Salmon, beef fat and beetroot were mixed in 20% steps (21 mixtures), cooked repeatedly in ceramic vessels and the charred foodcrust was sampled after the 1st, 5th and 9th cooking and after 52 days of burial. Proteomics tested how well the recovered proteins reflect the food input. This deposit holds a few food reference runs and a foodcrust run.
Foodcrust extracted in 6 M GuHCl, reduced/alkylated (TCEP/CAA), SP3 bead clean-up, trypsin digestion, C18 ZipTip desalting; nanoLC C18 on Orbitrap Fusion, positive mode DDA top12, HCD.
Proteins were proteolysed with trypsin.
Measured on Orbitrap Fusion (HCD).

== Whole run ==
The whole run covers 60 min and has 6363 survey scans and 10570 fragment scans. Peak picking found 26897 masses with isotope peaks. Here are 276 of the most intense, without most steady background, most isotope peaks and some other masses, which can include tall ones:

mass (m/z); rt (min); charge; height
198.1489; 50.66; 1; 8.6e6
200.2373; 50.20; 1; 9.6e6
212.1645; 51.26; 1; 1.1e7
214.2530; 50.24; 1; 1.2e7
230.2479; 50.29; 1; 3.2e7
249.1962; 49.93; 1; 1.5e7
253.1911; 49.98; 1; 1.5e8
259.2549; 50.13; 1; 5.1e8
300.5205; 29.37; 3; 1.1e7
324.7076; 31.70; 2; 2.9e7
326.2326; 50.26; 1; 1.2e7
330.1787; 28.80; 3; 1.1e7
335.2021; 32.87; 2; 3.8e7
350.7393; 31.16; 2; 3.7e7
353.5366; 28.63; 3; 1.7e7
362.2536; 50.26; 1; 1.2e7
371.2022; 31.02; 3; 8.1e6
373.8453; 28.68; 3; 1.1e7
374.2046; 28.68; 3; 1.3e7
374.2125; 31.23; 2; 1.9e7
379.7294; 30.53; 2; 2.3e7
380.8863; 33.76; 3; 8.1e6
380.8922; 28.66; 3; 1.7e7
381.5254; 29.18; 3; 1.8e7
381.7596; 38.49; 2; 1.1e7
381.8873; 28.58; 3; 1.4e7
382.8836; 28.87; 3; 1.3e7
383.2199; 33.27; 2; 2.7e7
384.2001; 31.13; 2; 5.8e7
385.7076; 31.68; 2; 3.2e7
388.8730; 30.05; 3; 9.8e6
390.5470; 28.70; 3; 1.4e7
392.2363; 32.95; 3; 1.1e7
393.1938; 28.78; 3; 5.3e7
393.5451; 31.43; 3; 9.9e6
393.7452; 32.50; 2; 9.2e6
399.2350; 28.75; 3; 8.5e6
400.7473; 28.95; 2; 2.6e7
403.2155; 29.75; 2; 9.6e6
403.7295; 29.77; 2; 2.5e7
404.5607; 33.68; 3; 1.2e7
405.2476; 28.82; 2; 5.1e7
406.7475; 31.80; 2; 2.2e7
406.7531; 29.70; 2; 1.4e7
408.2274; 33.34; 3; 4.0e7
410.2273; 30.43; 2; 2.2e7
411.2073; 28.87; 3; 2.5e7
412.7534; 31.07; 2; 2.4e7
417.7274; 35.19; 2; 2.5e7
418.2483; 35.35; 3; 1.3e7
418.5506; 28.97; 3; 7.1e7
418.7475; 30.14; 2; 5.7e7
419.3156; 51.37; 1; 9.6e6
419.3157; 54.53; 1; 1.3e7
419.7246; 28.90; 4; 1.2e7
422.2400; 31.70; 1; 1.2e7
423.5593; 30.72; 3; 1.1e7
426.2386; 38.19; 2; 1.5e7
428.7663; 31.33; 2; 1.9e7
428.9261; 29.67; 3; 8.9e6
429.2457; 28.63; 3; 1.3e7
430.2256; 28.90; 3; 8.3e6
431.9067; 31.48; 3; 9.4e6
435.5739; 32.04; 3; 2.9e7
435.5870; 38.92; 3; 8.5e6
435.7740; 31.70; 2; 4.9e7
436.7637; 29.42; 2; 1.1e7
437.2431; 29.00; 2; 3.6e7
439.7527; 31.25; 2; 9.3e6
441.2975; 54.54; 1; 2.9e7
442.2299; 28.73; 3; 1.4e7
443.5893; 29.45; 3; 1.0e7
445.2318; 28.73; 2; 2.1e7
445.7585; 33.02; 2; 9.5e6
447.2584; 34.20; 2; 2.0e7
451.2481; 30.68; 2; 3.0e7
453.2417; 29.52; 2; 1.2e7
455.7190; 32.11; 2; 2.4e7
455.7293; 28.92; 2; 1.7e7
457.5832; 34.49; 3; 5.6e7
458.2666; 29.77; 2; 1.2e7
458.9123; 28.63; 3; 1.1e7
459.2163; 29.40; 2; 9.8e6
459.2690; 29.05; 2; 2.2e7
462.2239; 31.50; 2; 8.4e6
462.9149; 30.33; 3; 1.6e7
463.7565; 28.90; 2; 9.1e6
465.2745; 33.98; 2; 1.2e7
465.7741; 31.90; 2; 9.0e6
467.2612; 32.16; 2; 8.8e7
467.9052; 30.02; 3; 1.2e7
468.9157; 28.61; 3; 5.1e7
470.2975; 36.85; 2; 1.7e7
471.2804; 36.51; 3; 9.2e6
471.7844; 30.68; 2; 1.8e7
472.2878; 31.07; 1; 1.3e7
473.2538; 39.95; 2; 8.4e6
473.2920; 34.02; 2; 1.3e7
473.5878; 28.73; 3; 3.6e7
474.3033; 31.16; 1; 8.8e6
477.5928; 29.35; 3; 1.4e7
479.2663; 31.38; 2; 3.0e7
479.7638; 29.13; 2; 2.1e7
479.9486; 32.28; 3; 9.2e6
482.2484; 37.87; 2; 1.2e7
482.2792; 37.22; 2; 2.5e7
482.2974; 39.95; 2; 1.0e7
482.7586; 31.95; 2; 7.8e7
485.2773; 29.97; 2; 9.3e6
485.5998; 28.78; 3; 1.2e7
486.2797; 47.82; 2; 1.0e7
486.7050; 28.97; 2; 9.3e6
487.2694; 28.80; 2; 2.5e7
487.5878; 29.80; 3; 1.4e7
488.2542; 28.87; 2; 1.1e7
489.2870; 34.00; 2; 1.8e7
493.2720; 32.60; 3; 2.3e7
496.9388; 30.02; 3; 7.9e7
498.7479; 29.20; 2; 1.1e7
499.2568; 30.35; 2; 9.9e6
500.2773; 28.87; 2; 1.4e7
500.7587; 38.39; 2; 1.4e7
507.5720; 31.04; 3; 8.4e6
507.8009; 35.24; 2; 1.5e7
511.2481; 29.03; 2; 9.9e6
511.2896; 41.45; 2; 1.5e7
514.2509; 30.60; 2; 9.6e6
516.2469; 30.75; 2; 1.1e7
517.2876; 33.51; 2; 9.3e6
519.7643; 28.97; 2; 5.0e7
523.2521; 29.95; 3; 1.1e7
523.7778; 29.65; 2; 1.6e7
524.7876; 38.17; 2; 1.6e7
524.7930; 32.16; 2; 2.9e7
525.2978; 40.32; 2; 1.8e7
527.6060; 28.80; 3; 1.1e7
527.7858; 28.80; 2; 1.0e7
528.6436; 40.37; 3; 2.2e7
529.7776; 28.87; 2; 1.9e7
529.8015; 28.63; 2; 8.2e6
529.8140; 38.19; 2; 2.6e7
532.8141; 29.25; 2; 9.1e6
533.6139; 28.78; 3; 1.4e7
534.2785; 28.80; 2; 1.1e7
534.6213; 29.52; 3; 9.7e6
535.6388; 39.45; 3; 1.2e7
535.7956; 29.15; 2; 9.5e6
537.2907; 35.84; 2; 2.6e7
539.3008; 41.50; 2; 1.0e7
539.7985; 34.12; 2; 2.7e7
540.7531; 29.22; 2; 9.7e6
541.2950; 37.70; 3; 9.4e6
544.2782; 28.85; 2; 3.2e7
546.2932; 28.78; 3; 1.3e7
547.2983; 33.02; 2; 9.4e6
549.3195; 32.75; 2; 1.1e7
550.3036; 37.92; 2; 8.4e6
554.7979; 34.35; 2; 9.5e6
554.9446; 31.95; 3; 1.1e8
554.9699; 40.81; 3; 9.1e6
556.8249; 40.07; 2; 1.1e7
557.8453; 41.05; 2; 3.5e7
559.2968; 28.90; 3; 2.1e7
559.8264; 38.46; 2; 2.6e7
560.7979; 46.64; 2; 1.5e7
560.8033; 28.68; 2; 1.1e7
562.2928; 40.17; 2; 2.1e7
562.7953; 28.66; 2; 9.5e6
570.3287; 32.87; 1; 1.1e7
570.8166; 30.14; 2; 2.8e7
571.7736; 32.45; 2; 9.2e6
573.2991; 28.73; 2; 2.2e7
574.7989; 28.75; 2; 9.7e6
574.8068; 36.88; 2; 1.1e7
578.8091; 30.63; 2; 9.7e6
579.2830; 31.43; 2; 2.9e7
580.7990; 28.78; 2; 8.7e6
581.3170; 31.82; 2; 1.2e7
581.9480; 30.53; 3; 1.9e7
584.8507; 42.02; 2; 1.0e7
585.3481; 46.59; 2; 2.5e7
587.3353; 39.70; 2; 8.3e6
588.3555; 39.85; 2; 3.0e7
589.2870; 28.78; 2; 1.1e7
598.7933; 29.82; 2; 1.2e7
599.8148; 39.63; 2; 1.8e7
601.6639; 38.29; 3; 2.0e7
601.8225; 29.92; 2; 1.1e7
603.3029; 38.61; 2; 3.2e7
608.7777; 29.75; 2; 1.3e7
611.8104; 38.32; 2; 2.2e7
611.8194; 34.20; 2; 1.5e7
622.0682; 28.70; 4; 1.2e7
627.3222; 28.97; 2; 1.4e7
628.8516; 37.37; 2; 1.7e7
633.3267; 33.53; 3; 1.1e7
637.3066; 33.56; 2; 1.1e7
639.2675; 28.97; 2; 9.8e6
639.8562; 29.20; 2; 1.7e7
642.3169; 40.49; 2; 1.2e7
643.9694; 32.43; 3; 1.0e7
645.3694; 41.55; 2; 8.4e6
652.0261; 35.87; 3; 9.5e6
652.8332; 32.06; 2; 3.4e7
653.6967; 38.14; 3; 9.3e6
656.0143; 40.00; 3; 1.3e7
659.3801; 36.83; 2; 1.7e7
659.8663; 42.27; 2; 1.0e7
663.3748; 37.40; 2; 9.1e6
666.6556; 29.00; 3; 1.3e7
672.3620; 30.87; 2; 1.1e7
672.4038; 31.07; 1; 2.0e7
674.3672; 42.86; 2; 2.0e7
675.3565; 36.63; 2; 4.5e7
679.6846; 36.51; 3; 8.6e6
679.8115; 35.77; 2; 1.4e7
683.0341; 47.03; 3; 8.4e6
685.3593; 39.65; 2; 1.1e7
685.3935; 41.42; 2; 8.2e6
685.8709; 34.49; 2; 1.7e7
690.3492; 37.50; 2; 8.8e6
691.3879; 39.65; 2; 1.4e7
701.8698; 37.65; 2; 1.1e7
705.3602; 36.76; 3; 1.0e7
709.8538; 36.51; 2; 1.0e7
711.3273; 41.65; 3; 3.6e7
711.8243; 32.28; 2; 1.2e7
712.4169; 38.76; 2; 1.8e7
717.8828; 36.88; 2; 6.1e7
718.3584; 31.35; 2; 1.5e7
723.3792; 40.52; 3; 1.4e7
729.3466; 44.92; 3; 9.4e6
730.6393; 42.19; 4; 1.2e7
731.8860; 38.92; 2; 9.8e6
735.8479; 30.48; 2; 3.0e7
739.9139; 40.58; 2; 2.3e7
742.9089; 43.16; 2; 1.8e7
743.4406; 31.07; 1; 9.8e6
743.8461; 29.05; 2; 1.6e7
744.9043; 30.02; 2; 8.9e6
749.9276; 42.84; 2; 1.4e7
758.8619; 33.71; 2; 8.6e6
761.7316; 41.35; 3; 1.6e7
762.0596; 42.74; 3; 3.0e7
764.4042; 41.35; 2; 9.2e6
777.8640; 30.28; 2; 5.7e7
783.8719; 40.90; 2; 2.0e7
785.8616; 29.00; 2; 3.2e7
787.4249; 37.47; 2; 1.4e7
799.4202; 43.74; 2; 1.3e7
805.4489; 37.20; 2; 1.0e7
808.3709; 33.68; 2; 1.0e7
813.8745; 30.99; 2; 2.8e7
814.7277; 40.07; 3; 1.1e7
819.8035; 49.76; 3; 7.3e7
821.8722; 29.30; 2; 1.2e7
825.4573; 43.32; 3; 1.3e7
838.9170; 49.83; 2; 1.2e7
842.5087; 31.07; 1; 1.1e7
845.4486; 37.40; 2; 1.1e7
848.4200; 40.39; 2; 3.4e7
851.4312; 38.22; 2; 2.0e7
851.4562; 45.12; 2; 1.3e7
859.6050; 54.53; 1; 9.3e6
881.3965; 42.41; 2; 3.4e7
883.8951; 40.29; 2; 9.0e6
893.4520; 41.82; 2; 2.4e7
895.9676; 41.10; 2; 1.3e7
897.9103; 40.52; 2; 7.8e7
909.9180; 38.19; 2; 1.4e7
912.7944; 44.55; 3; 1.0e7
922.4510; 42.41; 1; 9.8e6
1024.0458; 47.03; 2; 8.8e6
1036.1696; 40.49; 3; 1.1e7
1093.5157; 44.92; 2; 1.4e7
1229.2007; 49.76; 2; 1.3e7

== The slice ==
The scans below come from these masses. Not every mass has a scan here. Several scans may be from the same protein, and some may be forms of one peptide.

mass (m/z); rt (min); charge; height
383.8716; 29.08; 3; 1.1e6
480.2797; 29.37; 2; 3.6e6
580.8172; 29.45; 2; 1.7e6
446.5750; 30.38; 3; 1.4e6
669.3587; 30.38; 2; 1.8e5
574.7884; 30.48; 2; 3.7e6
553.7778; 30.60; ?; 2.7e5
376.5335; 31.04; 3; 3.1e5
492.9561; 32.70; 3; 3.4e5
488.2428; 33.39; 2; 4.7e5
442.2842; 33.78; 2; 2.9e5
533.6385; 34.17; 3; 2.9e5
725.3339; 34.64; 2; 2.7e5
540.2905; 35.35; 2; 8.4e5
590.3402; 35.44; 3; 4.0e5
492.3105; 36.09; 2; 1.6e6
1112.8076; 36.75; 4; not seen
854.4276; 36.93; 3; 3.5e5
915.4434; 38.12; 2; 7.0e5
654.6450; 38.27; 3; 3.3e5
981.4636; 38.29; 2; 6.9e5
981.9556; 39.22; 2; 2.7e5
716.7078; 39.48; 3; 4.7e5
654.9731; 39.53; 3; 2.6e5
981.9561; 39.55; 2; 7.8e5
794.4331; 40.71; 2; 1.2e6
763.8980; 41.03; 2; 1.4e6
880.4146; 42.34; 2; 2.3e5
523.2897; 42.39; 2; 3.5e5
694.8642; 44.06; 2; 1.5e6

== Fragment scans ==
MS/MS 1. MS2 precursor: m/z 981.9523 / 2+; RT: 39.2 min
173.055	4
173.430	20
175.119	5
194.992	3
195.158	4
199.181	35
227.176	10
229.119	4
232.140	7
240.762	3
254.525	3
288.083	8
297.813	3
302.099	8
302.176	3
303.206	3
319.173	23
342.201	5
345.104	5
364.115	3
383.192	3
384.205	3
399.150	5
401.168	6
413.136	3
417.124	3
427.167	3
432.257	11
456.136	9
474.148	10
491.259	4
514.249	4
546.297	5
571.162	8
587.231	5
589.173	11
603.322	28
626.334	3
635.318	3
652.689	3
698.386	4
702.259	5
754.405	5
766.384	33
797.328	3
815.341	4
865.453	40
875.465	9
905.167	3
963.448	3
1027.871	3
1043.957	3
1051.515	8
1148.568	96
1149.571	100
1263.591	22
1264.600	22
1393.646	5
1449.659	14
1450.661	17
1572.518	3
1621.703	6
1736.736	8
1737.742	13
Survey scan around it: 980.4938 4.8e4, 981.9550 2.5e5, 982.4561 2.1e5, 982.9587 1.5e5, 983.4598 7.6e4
What each peak is:
mz,ion
173.055,int N(deam)G
175.119,y1
199.181,a2
227.176,b2
229.119,int IN(deam)
232.140,y2
288.083,int N(deam)GD
302.099,int DGE
319.173,y3
342.201,b3
345.104,int N(deam)GDG
383.192,int PADV
399.150,int GEDP
401.168,int IN(deam)GD
417.124,int DGED
432.257,y4
514.249,b5
546.297,y5
603.322,y6
766.384,y7
797.328,b8-18
815.341,b8
865.453,y8
963.448,y9-17
1051.515,y10
1148.568,y11
1149.571,y11 13C
1263.591,y12
1264.600,y12 13C
1449.659,y14
1450.661,y14 13C
1621.703,y16
1736.736,y17
1737.742,y17 13C
First choice: LIN(deam)GDGEDPADVYGNISGR, 99%

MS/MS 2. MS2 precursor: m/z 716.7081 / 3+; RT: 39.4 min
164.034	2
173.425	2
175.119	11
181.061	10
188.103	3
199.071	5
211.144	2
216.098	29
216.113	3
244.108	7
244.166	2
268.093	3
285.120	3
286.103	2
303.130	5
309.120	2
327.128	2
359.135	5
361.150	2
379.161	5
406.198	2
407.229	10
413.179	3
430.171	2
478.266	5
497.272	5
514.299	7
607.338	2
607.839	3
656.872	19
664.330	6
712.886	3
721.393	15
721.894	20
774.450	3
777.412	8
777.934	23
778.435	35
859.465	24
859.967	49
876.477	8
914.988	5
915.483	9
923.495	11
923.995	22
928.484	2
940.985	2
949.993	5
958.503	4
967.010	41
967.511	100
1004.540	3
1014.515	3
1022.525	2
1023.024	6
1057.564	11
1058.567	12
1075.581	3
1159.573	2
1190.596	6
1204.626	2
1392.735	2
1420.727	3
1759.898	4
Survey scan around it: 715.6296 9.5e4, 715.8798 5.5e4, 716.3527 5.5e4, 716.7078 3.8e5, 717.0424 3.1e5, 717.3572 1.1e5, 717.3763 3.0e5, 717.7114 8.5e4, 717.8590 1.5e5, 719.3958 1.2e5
What each peak is:
mz,ion
175.119,y1
188.103,a2
199.071,b2-17
216.098,b2
285.120,b3-18
286.103,b3-17
303.130,b3
361.150,int SQY-18
379.161,int SQY
406.198,int YIE
413.179,b4-18
497.272,y4-17
514.299,y4
607.338,y10(2+)
656.872,y11(2+)
712.886,y12-17(2+)
721.393,y12(2+)
721.894,y12(2+) 13C
774.450,y6
777.934,y13(2+)
778.435,y13(2+) 13C
859.465,y14(2+)
914.988,y15-17(2+)
915.483,y15-17(2+) 13C
923.495,y15(2+)
923.995,y15(2+) 13C
958.503,y16-17(2+)
967.010,y16(2+)
1022.525,y17-17(2+)
1057.564,y9
1058.567,y9 13C
First choice: SQSQYIEVRPGEFIPLER, 99%

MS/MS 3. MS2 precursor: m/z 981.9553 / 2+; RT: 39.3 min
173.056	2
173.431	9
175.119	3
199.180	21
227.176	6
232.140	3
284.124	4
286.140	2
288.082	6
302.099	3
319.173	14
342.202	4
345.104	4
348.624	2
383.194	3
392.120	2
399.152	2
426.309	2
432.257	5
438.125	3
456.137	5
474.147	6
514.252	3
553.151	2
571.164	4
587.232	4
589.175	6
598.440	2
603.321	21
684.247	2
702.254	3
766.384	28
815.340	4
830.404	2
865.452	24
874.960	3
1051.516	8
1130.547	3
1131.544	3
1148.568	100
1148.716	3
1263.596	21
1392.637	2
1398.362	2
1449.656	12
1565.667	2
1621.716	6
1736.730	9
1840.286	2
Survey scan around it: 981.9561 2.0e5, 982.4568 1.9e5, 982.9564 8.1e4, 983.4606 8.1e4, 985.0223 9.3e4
Same precursor as scan 1 and at about the same time. Recurring here: that scan's y7, y8, y10, y11, y12, y14, y16 and y17.
What each peak is:
mz,ion
173.056,int N(deam)G
175.119,y1
199.180,a2
227.176,b2
232.140,y2
284.124,int DPA
286.140,int IN(deam)G
288.082,int N(deam)GD
302.099,int DGE
319.173,y3
342.202,b3
345.104,int N(deam)GDG
383.194,int PADV
399.152,int GEDP
432.257,y4
514.252,b5
603.321,y6
766.384,y7
815.340,b8
865.452,y8
1051.516,y10
1131.544,y11-17
1148.568,y11
1263.596,y12
1392.637,y13
1449.656,y14
1621.716,y16
1736.730,y17
First choice: LIN(deam)GDGEDPADVYGNISGR, 99%

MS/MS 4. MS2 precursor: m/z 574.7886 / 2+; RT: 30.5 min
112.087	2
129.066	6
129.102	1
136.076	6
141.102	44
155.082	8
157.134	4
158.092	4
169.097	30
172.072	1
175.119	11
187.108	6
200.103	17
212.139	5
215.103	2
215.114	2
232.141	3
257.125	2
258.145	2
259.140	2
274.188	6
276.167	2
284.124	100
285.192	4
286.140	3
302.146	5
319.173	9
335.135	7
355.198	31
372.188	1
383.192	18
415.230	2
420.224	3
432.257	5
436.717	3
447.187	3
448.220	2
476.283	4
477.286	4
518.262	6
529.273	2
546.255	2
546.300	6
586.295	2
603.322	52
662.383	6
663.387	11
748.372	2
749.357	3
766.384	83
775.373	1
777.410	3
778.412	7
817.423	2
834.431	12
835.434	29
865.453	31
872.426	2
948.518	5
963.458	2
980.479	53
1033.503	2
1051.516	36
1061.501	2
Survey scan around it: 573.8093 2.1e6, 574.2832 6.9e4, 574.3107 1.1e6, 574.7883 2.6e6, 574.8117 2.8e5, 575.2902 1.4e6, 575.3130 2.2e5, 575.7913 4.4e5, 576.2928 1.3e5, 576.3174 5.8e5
Relative to scan 1, the neutral mass is about 814.33 Da lighter. Shared peaks include scan 1's y2, y3, y4, y5, y6, y7, y8 and y10.
What each peak is:
mz,ion
112.087,immonium R-17
136.076,immonium Y
141.102,a2
158.092,y1-17
169.097,b2
172.072,int GN
175.119,y1
187.108,int DV-28
215.103,int DV
215.114,y2-17
232.141,y2
258.145,int ISG
284.124,b3
286.140,int ADV
302.146,y3-17
319.173,y3
335.135,int YGN
355.198,a4
372.188,int GNIS
383.192,b4
415.230,y4-17
432.257,y4
448.220,int YGNI
518.262,a5
529.273,y5-17
546.255,b5
546.300,y5
586.295,y6-17
603.322,y6
748.372,y7-18
749.357,y7-17
766.384,y7
865.453,y8
963.458,y9-17
980.479,y9
1033.503,y10-18
1051.516,y10
First choice: PADVYGNISGR, 99%

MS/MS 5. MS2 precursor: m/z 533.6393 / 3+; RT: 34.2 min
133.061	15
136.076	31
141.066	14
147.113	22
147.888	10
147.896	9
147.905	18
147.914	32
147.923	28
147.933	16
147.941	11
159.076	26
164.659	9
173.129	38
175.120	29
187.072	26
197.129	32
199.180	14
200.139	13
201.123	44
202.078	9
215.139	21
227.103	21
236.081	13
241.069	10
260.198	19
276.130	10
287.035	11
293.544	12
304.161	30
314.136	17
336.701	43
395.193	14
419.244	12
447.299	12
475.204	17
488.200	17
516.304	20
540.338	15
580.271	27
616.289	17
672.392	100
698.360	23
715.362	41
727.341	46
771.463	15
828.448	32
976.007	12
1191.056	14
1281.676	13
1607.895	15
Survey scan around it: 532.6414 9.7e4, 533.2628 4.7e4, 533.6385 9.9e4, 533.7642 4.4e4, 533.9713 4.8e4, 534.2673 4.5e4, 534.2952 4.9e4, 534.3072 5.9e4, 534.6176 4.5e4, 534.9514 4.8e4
What each peak is:
mz,ion
147.113,y1
159.076,a2
187.072,b2
215.139,y4-17(2+)
260.198,y2
314.136,int PES
336.701,y6(2+)
488.200,b5
616.289,b6
672.392,y6
715.362,b7
771.463,y7
828.448,b8
First choice: GEEATKVIVPESVLK, 90%

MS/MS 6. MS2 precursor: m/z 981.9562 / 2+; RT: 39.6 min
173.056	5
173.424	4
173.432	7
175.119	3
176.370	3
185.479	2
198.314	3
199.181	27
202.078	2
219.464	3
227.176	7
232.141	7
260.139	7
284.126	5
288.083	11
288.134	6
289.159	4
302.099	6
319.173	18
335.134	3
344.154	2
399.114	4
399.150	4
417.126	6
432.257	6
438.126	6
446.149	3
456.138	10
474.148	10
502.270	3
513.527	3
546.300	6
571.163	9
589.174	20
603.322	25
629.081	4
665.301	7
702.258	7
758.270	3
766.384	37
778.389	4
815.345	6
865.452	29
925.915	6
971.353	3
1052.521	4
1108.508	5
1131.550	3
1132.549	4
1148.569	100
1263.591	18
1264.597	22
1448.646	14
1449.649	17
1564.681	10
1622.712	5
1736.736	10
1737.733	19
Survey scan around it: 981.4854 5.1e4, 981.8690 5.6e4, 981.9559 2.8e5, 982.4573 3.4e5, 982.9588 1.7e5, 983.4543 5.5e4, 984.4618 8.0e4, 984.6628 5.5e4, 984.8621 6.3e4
The same precursor as scan 3 and at about the same time. The peaks in common include scan 3's y4, y6, y7, y8, y11, y12, y14 and y17.
What each peak is:
mz,ion
173.056,int N(deam)G
175.119,y1
199.181,a2
227.176,b2
232.141,y2
284.126,int DPA
288.083,int N(deam)GD
302.099,int DGE
319.173,y3
335.134,int YGN
399.150,int GEDP
417.126,int DGED
432.257,y4
546.300,y5
603.322,y6
766.384,y7
815.345,b8
865.452,y8
1131.550,y11-17
1132.549,y11-17 13C
1148.569,y11
1263.591,y12
1264.597,y12 13C
1449.649,y14
1564.681,y15
1736.736,y17
1737.733,y17 13C
First choice: LIN(deam)GDGEDPADVYGNISGR, 90%

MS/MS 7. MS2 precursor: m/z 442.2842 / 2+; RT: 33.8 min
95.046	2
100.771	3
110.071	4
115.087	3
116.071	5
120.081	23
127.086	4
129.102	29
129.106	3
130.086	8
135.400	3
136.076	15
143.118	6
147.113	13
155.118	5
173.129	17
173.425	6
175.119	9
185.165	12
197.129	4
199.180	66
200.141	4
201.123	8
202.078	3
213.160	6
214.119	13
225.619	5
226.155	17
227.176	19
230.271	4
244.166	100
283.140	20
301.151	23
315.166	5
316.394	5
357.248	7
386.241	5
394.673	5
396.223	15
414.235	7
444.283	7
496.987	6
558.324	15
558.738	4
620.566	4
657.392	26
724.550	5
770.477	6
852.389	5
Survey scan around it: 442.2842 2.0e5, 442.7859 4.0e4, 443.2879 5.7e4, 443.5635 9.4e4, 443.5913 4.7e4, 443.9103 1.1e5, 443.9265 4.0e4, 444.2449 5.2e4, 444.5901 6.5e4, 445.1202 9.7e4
What each peak is:
mz,ion
129.102,y1-18
130.086,y1-17
147.113,y1
185.165,int LV-28
199.180,a2
213.160,int LV
226.155,y2-18
227.176,b2
244.166,y2
283.140,int VSN-18
301.151,int VSN
315.166,int SNL
357.248,y3
414.235,int LVSN
558.324,y5
657.392,y6
770.477,y7
First choice: ILVSNLPK, 60%; alternatively LLVNSLPK, 30%
Another sequence also explains some of the peaks.

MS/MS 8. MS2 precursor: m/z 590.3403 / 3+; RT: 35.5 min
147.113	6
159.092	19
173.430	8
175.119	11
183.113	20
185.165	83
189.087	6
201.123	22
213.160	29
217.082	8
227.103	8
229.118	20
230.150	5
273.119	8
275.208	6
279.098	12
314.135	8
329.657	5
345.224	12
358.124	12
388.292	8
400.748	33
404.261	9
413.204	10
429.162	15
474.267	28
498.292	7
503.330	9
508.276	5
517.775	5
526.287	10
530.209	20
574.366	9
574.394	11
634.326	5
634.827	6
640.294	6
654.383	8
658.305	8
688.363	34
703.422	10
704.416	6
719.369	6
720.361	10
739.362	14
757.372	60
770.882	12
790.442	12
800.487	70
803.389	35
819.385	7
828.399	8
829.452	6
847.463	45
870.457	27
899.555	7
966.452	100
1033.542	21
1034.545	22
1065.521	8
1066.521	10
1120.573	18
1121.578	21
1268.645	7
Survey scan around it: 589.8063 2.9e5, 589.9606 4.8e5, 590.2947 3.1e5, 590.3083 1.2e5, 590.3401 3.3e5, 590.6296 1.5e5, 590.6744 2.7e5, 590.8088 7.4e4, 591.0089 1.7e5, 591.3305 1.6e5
What each peak is:
mz,ion
147.113,y1
275.208,y2
314.135,int PES
329.657,b6(2+)
358.124,b3
388.292,y3
400.748,y7(2+)
413.204,int VPES
429.162,b4
526.287,int PESVL
530.209,b5
574.394,y5
640.294,b6-18
654.383,int PESVLK
658.305,b6
739.362,b7-18
757.372,b7
800.487,y7
870.457,b8
899.555,y8
First choice: (ac)-GEEATKVIVPESVLKK, 99%
Another precursor seems to contribute: LDTGNFSWGSEAVTRK (3+), giving b2 229.118, y3 404.261, y4 503.330, y5 574.366, y7 790.442, y8 847.463, y9 1033.542, y10 1120.573

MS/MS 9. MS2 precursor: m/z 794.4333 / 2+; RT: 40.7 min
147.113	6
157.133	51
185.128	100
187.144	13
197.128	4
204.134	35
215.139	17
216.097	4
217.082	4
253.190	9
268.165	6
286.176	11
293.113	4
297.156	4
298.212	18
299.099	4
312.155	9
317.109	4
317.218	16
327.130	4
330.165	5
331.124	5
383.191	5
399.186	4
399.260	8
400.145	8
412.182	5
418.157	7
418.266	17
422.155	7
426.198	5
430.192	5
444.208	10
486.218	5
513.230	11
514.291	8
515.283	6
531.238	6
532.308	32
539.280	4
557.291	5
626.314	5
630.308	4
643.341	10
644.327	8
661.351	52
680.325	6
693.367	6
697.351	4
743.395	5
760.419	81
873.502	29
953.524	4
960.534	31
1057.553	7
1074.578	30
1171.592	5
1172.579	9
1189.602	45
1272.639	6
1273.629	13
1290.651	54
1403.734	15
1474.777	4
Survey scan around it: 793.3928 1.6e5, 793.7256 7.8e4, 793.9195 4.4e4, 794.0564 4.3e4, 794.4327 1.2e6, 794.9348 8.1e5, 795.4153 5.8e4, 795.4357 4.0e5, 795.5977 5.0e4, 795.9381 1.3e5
What each peak is:
mz,ion
147.113,y1
157.133,a2
185.128,b2
187.144,int LT-28
197.128,int LT-18
204.134,y2
215.139,int LT
216.097,int NT
217.082,int TD
268.165,int ALT-18
286.176,int ALT
298.212,b3
299.099,int DNS-18
312.155,int LTD-18
317.109,int DNS
317.218,y3
330.165,int LTD
331.124,int TDN
399.260,b4
418.157,int TDNS
418.266,y4
430.192,int DNSI
444.208,int LTDN
514.291,b5
515.283,y5-17
532.308,y5
643.341,y6-18
644.327,y6-17
661.351,y6
693.367,y13-18(2+)
697.351,b7-18
743.395,y7-17
760.419,y7
873.502,y8
960.534,y9
1057.553,y10-17
1074.578,y10
1171.592,y11-18
1172.579,y11-17
1189.602,y11
1272.639,y12-18
1273.629,y12-17
1290.651,y12
1403.734,y13
1474.777,y14
First choice: IALTDNSIVENTLGK, 99%

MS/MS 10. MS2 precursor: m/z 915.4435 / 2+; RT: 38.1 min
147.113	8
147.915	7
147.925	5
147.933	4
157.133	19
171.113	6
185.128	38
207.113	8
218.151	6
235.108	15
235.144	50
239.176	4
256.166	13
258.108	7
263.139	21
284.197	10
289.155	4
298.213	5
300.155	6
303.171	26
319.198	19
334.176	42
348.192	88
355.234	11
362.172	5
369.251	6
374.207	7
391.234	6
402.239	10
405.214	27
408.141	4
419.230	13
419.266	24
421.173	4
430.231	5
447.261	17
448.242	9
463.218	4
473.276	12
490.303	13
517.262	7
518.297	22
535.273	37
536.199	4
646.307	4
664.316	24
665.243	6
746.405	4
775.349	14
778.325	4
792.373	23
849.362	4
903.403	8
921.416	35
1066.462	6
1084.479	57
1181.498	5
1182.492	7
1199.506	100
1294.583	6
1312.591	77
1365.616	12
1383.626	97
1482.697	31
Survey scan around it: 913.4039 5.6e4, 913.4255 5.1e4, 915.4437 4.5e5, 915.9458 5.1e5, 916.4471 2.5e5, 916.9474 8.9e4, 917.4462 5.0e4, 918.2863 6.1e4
What each peak is:
mz,ion
147.113,y1
157.133,a2
171.113,int VA
185.128,b2
207.113,int AY-28
218.151,y2
235.108,int AY
235.144,int YV-28
258.108,int EQ
263.139,int YV
284.197,int VAL
300.155,int ALD
319.198,y3
334.176,int AYV
348.192,b3
405.214,int AYVA
408.141,int DYE
419.266,a4
421.173,int YEQ
430.231,y4-18
447.261,b4
448.242,y4
463.218,int ALDY
490.303,a5
517.262,y5-18
518.297,b5
535.273,y5
536.199,int DYEQ
646.307,y6-18
664.316,y6
746.405,b7
775.349,y7-17
792.373,y7
903.403,y8-18
921.416,y8
1066.462,y9-18
1084.479,y9
1181.498,y10-18
1182.492,y10-18 13C
1199.506,y10
1294.583,y11-18
1312.591,y11
1365.616,b12-17
1383.626,y12
1482.697,y13
First choice: LAYVALDYEQESETAK, 99%

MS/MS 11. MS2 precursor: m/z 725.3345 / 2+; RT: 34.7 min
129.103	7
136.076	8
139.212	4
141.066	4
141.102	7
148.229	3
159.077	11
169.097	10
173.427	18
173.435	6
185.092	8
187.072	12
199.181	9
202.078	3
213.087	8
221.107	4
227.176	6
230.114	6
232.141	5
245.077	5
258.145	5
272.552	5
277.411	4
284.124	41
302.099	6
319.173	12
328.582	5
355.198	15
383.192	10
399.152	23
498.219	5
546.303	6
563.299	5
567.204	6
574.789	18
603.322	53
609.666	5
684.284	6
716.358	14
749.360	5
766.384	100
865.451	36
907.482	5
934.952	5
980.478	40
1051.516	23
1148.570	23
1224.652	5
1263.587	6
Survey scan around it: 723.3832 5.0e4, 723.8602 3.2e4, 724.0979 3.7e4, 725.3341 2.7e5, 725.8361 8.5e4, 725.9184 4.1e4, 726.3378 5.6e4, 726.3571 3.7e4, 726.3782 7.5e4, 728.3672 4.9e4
Relative to scan 4, the neutral mass is about 301.09 Da heavier. The peaks in common include scan 4's y2, y3, y5, y6, y7, y8, y9 and y10. Shifted by that mass: that scan's b4 to 684.284 (b7 here).
What each peak is:
mz,ion
136.076,immonium Y
141.102,int PA-28
159.077,a2
169.097,int PA
185.092,int DP-28
187.072,b2
213.087,int DP
232.141,y2
245.077,int ED
258.145,int ISG
284.124,int DPA
302.099,b3
319.173,y3
383.192,int PADV
399.152,b4
546.303,y5
567.204,b6-18
574.789,y11(2+)
603.322,y6
684.284,b7
749.360,y7-17
766.384,y7
865.451,y8
980.478,y9
1051.516,y10
1148.570,y11
1263.587,y12
First choice: GEDPADVYGNISGR, 99%

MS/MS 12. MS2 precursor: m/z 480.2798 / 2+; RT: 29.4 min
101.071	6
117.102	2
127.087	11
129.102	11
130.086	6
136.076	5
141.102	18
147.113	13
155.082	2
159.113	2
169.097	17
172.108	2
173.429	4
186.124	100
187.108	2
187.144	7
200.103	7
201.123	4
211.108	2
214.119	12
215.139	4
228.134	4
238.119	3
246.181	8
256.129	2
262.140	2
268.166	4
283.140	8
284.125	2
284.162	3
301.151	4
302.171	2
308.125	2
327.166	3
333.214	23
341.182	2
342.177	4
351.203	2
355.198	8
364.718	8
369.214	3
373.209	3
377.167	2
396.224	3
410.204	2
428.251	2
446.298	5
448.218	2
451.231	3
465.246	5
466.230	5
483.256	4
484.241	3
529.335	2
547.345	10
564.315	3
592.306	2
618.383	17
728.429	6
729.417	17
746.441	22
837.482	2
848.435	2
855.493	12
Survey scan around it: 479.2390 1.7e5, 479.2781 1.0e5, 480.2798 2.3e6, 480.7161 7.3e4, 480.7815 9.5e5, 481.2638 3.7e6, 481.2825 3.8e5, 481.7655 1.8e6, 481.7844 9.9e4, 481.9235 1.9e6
What each peak is:
mz,ion
101.071,immonium Q
129.102,y1-18
130.086,y1-17
147.113,y1
159.113,int SV-28
169.097,int SV-18
172.108,int QA-28
186.124,a2
187.108,int SV
200.103,int QA
201.123,int IS
214.119,b2
215.139,y4-17(2+)
228.134,int VQ
246.181,y2
283.140,int QAT-18
284.162,int TIS-18
301.151,int QAT
302.171,int TIS
333.214,y3
342.177,b3
364.718,y7-18(2+)
373.209,int ATIS
446.298,y4
529.335,y5-18
547.345,y5
618.383,y6
728.429,y7-18
729.417,y7-17
746.441,y7
First choice: NVQATISVK, 99%

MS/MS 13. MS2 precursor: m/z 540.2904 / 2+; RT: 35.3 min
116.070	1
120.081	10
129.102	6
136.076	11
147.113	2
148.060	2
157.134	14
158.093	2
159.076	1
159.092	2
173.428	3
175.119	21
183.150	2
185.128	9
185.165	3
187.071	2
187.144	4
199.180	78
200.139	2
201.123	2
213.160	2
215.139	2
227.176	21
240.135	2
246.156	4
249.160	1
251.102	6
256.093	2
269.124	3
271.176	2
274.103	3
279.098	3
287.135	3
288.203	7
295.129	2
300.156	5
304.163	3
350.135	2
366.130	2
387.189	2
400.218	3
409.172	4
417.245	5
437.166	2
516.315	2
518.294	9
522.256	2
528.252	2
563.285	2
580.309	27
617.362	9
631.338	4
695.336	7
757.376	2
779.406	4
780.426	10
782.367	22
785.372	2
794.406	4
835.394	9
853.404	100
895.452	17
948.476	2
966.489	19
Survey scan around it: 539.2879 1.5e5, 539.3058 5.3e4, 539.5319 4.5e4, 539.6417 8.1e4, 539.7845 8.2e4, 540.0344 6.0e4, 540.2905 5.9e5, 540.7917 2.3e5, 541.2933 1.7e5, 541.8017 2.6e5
What each peak is:
mz,ion
136.076,immonium Y
157.134,int IA-28
158.093,y1-17
159.076,int AS
175.119,y1
185.128,int IA
199.180,a2
227.176,b2
251.102,int DY-28
256.093,int ASD-18
274.103,int ASD
279.098,int DY
287.135,y2-17
304.163,y2
366.130,int SDY
387.189,int IASD
400.218,y3-17
417.245,y3
437.166,int ASDY
563.285,y4-17
580.309,y4
695.336,y5
782.367,y6
835.394,y7-18
853.404,y7
948.476,y8-18
966.489,y8
First choice: LIASDYLER, 99%

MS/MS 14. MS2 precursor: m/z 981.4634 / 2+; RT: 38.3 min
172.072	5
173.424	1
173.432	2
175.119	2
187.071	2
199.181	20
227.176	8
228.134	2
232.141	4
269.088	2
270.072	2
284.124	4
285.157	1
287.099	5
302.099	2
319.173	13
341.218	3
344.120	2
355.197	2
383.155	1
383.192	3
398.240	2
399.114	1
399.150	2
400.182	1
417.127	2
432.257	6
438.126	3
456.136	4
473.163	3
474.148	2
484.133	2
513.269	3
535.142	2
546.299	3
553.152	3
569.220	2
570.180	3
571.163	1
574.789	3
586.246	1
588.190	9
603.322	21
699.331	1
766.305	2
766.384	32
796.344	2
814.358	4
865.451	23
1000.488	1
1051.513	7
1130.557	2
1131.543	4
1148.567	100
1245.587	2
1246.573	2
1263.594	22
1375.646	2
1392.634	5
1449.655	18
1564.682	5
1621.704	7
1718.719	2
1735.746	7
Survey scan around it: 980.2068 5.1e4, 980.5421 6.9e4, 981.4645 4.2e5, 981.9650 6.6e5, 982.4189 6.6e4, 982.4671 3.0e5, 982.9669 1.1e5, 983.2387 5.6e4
Relative to scan 1, this peptide measures about 0.98 Da lighter. Shared peaks include scan 1's y6, y7, y8, y10, y11, y12, y14 and y16. Moved by the same mass: that scan's b3 to 341.218, b5 to 513.269, b8 to 814.358, y17 to 1735.746.
What each peak is:
mz,ion
172.072,int NG
175.119,y1
187.071,int GE
199.181,a2
227.176,b2
228.134,int IN
232.141,y2
284.124,int DPA
285.157,int ING
287.099,int NGD
302.099,int DGE
319.173,y3
341.218,b3
344.120,int NGDG
383.192,int PADV
398.240,b4
399.150,int GEDP
400.182,int INGD
417.127,int DGED
432.257,y4
513.269,b5
546.299,y5
574.789,y11(2+)
603.322,y6
699.331,b7
766.384,y7
796.344,b8-18
814.358,b8
865.451,y8
1051.513,y10
1130.557,y11-18
1131.543,y11-17
1148.567,y11
1245.587,y12-18
1246.573,y12-17
1263.594,y12
1392.634,y13
1449.655,y14
1564.682,y15
1621.704,y16
1718.719,y17-17
1735.746,y17
First choice: LINGDGEDPADVYGNISGR, 99%

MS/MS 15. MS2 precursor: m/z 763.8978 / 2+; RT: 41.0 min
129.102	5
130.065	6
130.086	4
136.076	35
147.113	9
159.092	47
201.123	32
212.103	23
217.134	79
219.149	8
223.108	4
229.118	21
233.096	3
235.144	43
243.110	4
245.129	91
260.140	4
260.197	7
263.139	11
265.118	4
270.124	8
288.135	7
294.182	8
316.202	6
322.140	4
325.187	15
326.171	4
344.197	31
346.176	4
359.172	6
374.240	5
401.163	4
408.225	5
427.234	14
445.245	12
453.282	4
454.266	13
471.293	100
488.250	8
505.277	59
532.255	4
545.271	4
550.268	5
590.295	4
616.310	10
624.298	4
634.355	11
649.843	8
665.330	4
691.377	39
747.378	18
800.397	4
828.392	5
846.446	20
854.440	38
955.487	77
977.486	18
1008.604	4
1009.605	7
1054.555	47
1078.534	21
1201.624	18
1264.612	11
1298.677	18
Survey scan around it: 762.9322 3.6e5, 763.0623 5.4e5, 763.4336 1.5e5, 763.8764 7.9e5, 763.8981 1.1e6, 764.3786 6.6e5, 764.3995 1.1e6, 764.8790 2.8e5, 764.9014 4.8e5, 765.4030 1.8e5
What each peak is:
mz,ion
129.102,y1-18
130.086,y1-17
136.076,immonium Y
147.113,y1
201.123,a2
212.103,int PN
217.134,int PF-28
229.118,b2
245.129,int PF
260.197,y2
265.118,int TY
322.140,int TYG
325.187,int PNL
326.171,b3
344.197,int PFV
374.240,y3
445.245,int PFVT
453.282,y4-18
454.266,y4-17
471.293,y4
488.250,int YPNL
634.355,y5
649.843,y11(2+)
665.330,int PFVTYG
691.377,y6
854.440,y7
955.487,y8
1054.555,y9
1201.624,y10
1298.677,y11
First choice: VEPFVTYGYPNLK, 99%

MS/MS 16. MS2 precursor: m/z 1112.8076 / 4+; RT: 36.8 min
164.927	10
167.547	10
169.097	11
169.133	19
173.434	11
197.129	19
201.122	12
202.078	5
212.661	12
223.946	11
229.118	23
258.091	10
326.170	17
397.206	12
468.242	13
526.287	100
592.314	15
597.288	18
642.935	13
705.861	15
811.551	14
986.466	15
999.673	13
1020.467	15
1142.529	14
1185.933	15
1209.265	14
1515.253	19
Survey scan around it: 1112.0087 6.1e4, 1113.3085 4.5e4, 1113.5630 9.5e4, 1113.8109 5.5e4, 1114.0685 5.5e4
What each peak is: nothing assigned
First choice: none found

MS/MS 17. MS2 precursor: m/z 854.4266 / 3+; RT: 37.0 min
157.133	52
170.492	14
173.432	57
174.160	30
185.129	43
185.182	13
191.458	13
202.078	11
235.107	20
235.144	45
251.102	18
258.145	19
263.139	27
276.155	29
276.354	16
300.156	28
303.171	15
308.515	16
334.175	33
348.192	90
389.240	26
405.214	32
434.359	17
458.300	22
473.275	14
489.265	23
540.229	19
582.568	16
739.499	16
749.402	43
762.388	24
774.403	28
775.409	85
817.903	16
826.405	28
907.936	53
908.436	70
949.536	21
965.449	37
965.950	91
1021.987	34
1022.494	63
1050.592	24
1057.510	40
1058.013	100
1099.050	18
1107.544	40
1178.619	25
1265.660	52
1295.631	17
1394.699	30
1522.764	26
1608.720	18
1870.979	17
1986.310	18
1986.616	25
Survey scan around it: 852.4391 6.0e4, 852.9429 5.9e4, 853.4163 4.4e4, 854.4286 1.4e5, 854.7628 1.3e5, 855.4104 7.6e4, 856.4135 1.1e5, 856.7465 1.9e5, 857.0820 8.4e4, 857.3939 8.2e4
What each peak is:
mz,ion
157.133,a2
185.129,b2
258.145,y2-18
276.155,y2
300.156,int ALD
334.175,int AYV
348.192,b3
389.240,y3
405.214,int AYVA
749.402,y7
826.405,y15(2+)
907.936,y16(2+)
908.436,y16(2+) 13C
965.449,y17(2+)
965.950,y17(2+) 13C
1021.987,y18(2+)
1022.494,y18(2+) 13C
1057.510,y19(2+)
1058.013,y19(2+) 13C
1178.619,y11
1265.660,y12
1394.699,y13
1522.764,y14
First choice: LAYVALDYEQESETAKSSSVIEK picked at isotope +1, 99%

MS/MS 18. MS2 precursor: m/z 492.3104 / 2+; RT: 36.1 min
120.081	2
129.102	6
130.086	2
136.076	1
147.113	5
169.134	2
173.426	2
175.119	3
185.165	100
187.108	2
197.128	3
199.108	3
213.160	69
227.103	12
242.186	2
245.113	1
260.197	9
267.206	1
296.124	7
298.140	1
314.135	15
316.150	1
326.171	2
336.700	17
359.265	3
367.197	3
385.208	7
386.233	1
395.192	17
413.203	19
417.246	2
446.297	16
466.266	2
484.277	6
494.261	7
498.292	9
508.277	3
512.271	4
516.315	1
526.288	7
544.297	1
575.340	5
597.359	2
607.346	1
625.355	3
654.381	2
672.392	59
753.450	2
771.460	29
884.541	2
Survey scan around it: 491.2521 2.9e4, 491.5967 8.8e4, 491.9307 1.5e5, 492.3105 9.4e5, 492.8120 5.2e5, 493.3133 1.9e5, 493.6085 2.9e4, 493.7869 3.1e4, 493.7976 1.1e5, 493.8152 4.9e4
Relative to scan 5, this peptide measures about 615.29 Da lighter. Shared peaks include scan 5's y1, y2, y6, y6(2+) and y7. Moved by the same mass: that scan's b8 to 213.160 (b2 here).
What each peak is:
mz,ion
129.102,y1-18
130.086,y1-17
147.113,y1
169.134,int VP-28
185.165,a2
187.108,int SV
197.128,int VP
199.108,int PE-28
213.160,b2
227.103,int PE
242.186,y2-18
260.197,y2
296.124,int PES-18
298.140,int ESV-18
314.135,int PES
316.150,int ESV
326.171,int VPE
336.700,y6(2+)
359.265,y3
386.233,y7(2+)
413.203,int VPES
446.297,y4
526.288,int PESVL
575.340,y5
597.359,a6
607.346,b6-18
625.355,b6
654.381,y6-18
672.392,y6
753.450,y7-18
771.460,y7
884.541,y8
First choice: VIVPESVLK, 99%

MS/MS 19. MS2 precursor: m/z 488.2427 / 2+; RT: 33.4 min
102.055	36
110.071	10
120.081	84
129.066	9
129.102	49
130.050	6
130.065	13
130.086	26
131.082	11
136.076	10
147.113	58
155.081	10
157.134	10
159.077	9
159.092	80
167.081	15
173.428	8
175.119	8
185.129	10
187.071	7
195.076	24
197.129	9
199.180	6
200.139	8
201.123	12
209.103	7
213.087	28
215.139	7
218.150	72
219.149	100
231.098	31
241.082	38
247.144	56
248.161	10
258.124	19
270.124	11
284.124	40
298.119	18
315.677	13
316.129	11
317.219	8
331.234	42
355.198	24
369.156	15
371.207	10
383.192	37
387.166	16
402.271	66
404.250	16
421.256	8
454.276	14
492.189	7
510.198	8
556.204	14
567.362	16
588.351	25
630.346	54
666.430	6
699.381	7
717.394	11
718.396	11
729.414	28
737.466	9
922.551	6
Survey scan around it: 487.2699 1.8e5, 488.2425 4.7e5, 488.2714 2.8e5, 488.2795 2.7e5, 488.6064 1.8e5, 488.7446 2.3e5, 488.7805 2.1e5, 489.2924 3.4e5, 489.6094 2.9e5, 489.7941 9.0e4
What each peak is:
mz,ion
102.055,a1
129.102,y1-18
130.086,y1-17
147.113,y1
159.092,immonium W
200.139,y2-18
201.123,y2-17
218.150,y2
231.098,a2
241.082,b2-18
331.234,y3
369.156,int EWA-18
371.207,int WAL
387.166,int EWA
402.271,y4
556.204,b4-18
588.351,y5
699.381,y6-18
717.394,y6
First choice: EEEWALAK, 99%

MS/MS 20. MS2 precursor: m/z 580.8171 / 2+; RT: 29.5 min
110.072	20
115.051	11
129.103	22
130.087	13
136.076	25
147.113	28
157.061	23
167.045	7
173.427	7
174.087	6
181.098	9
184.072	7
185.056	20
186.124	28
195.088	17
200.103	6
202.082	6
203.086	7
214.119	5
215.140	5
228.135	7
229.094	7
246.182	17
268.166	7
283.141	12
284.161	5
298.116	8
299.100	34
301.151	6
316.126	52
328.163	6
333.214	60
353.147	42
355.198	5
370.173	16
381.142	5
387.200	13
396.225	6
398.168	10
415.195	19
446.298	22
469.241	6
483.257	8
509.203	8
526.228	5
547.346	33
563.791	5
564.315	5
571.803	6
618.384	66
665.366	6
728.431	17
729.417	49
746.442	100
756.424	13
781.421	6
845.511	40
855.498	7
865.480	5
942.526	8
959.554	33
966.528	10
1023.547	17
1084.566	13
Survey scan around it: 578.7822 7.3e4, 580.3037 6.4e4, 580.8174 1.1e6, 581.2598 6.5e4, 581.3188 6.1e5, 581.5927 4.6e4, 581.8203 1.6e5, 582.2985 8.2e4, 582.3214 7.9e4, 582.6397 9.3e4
Against scan 12, this peptide measures about 201.07 Da heavier. The peaks in common include scan 12's y1, y2, y3, y4, y5, y6 and y7. Moved by the same mass: that scan's b2 to 415.195 (b4 here).
What each peak is:
mz,ion
129.103,y1-18
130.087,y1-17
147.113,y1
174.087,a2
184.072,b2-18
185.056,b2-17
186.124,int NV-28
200.103,int QA
202.082,b2
214.119,int NV
215.140,int TI
228.135,int VQ
229.094,int NN
246.182,y2
283.141,int QAT-18
298.116,b3-18
299.100,b3-17
301.151,int QAT
316.126,b3
328.163,int NNV
333.214,y3
387.200,a4
398.168,b4-17
415.195,b4
446.298,y4
526.228,b5-17
547.346,y5
618.384,y6
728.431,y7-18
729.417,y7-17
746.442,y7
845.511,y8
942.526,y9-17
959.554,y9
First choice: SNNVQATISVK, 99%

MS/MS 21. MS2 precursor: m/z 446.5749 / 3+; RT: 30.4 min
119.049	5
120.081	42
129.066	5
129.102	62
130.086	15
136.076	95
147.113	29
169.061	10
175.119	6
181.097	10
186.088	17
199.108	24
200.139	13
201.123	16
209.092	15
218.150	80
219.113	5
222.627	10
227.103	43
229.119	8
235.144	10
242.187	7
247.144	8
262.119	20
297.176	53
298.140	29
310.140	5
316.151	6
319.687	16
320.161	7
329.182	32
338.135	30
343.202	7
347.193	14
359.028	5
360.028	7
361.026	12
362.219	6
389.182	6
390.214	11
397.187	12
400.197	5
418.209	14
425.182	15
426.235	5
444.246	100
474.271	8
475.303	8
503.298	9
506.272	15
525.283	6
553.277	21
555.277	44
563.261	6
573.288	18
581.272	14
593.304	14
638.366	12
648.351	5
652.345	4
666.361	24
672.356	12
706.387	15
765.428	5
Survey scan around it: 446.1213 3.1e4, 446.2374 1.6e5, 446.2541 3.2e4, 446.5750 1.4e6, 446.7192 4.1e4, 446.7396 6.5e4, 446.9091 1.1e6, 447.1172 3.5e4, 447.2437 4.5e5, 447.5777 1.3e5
What each peak is:
mz,ion
120.081,immonium F
129.102,y1-18
130.086,y1-17
136.076,immonium Y
147.113,y1
199.108,int EP-28
200.139,y2-18
201.123,y2-17
209.092,int EP-18
218.150,y2
222.627,y4(2+)
227.103,int EP
229.119,int VE
242.187,b2
262.119,int GGF
298.140,int PEA
329.182,y3-18
347.193,y3
390.214,int KGGF
425.182,int GGFY
426.235,y4-18
444.246,y4
475.303,a5
503.298,b5
555.277,y5-18
573.288,y5
638.366,a6
648.351,b6-18
666.361,b6
672.356,y6
765.428,b7
First choice: LKGGFYVEPEAK, 99%

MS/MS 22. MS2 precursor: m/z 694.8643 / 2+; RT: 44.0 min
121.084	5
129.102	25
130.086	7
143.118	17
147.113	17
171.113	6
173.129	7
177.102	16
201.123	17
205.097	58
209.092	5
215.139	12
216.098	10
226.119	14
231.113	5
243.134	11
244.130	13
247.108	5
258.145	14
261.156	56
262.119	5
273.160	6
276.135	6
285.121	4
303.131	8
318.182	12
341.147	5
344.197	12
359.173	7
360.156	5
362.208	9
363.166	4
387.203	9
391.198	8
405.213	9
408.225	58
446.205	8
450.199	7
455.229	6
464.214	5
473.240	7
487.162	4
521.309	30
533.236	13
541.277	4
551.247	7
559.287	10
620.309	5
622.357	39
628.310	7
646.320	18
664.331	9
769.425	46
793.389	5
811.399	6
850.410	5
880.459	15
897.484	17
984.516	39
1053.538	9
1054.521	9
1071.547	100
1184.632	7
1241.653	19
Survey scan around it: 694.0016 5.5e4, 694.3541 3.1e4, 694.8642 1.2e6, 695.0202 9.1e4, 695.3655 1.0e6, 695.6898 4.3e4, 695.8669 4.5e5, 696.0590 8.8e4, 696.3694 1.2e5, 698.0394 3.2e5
What each peak is:
mz,ion
129.102,y1-18
130.086,y1-17
143.118,int GI-28
147.113,y1
171.113,int GI
173.129,int IS-28
177.102,a2
201.123,int IS
205.097,b2
215.139,int TL
216.098,int SQ
244.130,y2-17
258.145,int GIS
261.156,y2
262.119,int FN
276.135,int QF
285.121,int SSQ-18
303.131,int SSQ
318.182,b3
344.197,int FTL-18
362.208,int FTL
363.166,int SQF
387.203,b4-18
391.198,y3-17
405.213,b4
408.225,y3
450.199,int SSQF
464.214,int SQFT
521.309,y4
620.309,b6
622.357,y5
769.425,y6
850.410,b8-18
880.459,y7-17
897.484,y7
984.516,y8
1053.538,y9-18
1054.521,y9-17
1071.547,y9
1184.632,y10
1241.653,y11
First choice: FGISSQFTLFNK, 99%

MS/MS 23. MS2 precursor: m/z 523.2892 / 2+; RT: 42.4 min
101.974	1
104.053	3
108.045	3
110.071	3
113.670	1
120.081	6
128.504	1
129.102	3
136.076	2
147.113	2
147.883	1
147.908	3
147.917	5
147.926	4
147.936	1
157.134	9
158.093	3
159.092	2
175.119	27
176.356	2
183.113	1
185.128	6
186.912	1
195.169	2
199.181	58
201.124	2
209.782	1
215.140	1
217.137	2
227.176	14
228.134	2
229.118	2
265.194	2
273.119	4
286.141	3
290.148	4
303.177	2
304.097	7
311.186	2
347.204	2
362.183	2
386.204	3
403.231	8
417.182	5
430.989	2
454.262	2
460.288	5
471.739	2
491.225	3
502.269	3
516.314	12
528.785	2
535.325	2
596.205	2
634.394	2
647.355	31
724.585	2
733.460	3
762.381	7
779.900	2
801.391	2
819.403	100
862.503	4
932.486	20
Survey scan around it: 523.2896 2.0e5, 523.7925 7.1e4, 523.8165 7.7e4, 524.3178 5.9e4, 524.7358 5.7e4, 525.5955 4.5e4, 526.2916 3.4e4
What each peak is:
mz,ion
104.053,immonium M
158.093,y1-17
175.119,y1
199.181,a2
201.124,int LD-28
227.176,b2
229.118,int LD
273.119,y2-17
286.141,int LGD
290.148,y2
304.097,int GDM
386.204,y3-17
403.231,y3
417.182,int LGDM
516.314,y4
647.355,y5
762.381,y6
801.391,y7-18
819.403,y7
932.486,y8
First choice: LLGDMLLDR, 99%

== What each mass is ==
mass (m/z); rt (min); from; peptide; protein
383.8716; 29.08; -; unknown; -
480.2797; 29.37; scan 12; NVQATISVK; DUF6598 domain-containing protein (A0A0J8CDM0)
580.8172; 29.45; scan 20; SNNVQATISVK; DUF6598 domain-containing protein (A0A0J8CDM0)
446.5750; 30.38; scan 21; LKGGFYVEPEAK; Uncharacterized protein (A0A0J8BDD7)
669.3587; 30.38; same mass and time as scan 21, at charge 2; LKGGFYVEPEAK; Uncharacterized protein (A0A0J8BDD7)
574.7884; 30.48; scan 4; PADVYGNISGR; DUF6598 domain-containing protein (A0A0J8CDM0)
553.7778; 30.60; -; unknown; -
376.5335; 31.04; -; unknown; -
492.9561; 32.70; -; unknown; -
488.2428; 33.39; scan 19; EEEWALAK; Uncharacterized protein (A0A0J8BDD7)
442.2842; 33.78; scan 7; ILVSNLPK (uncertain); -
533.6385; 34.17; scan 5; GEEATKVIVPESVLK; Uncharacterized protein (A0A0J8BDD7)
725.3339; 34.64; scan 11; GEDPADVYGNISGR; DUF6598 domain-containing protein (A0A0J8CDM0)
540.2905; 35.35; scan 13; LIASDYLER; MO25-like protein At5g47540 (A0A0J8BW11)
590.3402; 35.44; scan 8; (ac)-GEEATKVIVPESVLKK; Uncharacterized protein (A0A0J8BDD7)
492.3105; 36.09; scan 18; VIVPESVLK; Uncharacterized protein (A0A0J8BDD7)
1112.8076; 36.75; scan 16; unknown; -
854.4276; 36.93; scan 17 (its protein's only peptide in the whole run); LAYVALDYEQESETAKSSSVIEK picked at isotope +1; Actin 2 (U3N2R7) (rests on one peptide)
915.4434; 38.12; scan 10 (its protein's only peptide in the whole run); LAYVALDYEQESETAK; Actin 2 (U3N2R7) (rests on one peptide)
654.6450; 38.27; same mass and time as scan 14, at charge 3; LINGDGEDPADVYGNISGR; DUF6598 domain-containing protein (A0A0J8CDM0)
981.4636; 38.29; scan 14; LINGDGEDPADVYGNISGR; DUF6598 domain-containing protein (A0A0J8CDM0)
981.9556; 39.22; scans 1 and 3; LIN(deam)GDGEDPADVYGNISGR; DUF6598 domain-containing protein (A0A0J8CDM0)
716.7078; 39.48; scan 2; SQSQYIEVRPGEFIPLER; DUF6598 domain-containing protein (A0A0J8CDM0)
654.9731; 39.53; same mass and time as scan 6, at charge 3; LIN(deam)GDGEDPADVYGNISGR; DUF6598 domain-containing protein (A0A0J8CDM0)
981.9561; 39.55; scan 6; LIN(deam)GDGEDPADVYGNISGR; DUF6598 domain-containing protein (A0A0J8CDM0)
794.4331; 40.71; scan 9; IALTDNSIVENTLGK; Uncharacterized protein (A0A0J8BDD7)
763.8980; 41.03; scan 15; VEPFVTYGYPNLK; Uncharacterized protein (A0A0J8BDD7)
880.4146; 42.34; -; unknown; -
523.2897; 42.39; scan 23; LLGDMLLDR; MO25-like protein At5g47540 (A0A0J8BW11)
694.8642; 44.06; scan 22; FGISSQFTLFNK; DUF6598 domain-containing protein (A0A0J8CDM0)

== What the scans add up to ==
- Scans 1, 2, 3, 4, 6, 11, 12, 14, 20 and 22: 7 peptides of DUF6598 domain-containing protein (BVRB_5g104560, A0A0J8CDM0). These scans cover residues 15-74 of its 138 residues.
- Scans 5, 8, 9, 15, 18, 19 and 21: 7 peptides of Uncharacterized protein (BVRB_2g044840, A0A0J8BDD7). These scans cover residues 2-17, 21-28, 73-84, 132-144 and 163-177 of its 244 residues.
- Scans 10 and 17: 2 peptides of Actin 2 (U3N2R7). These scans cover residues 71-93 of its 199 residues.
- Scans 13 and 23: 2 peptides of MO25-like protein At5g47540 (BVRB_8g184840, A0A0J8BW11). These scans cover residues 114-122 and 233-241 of its 340 residues.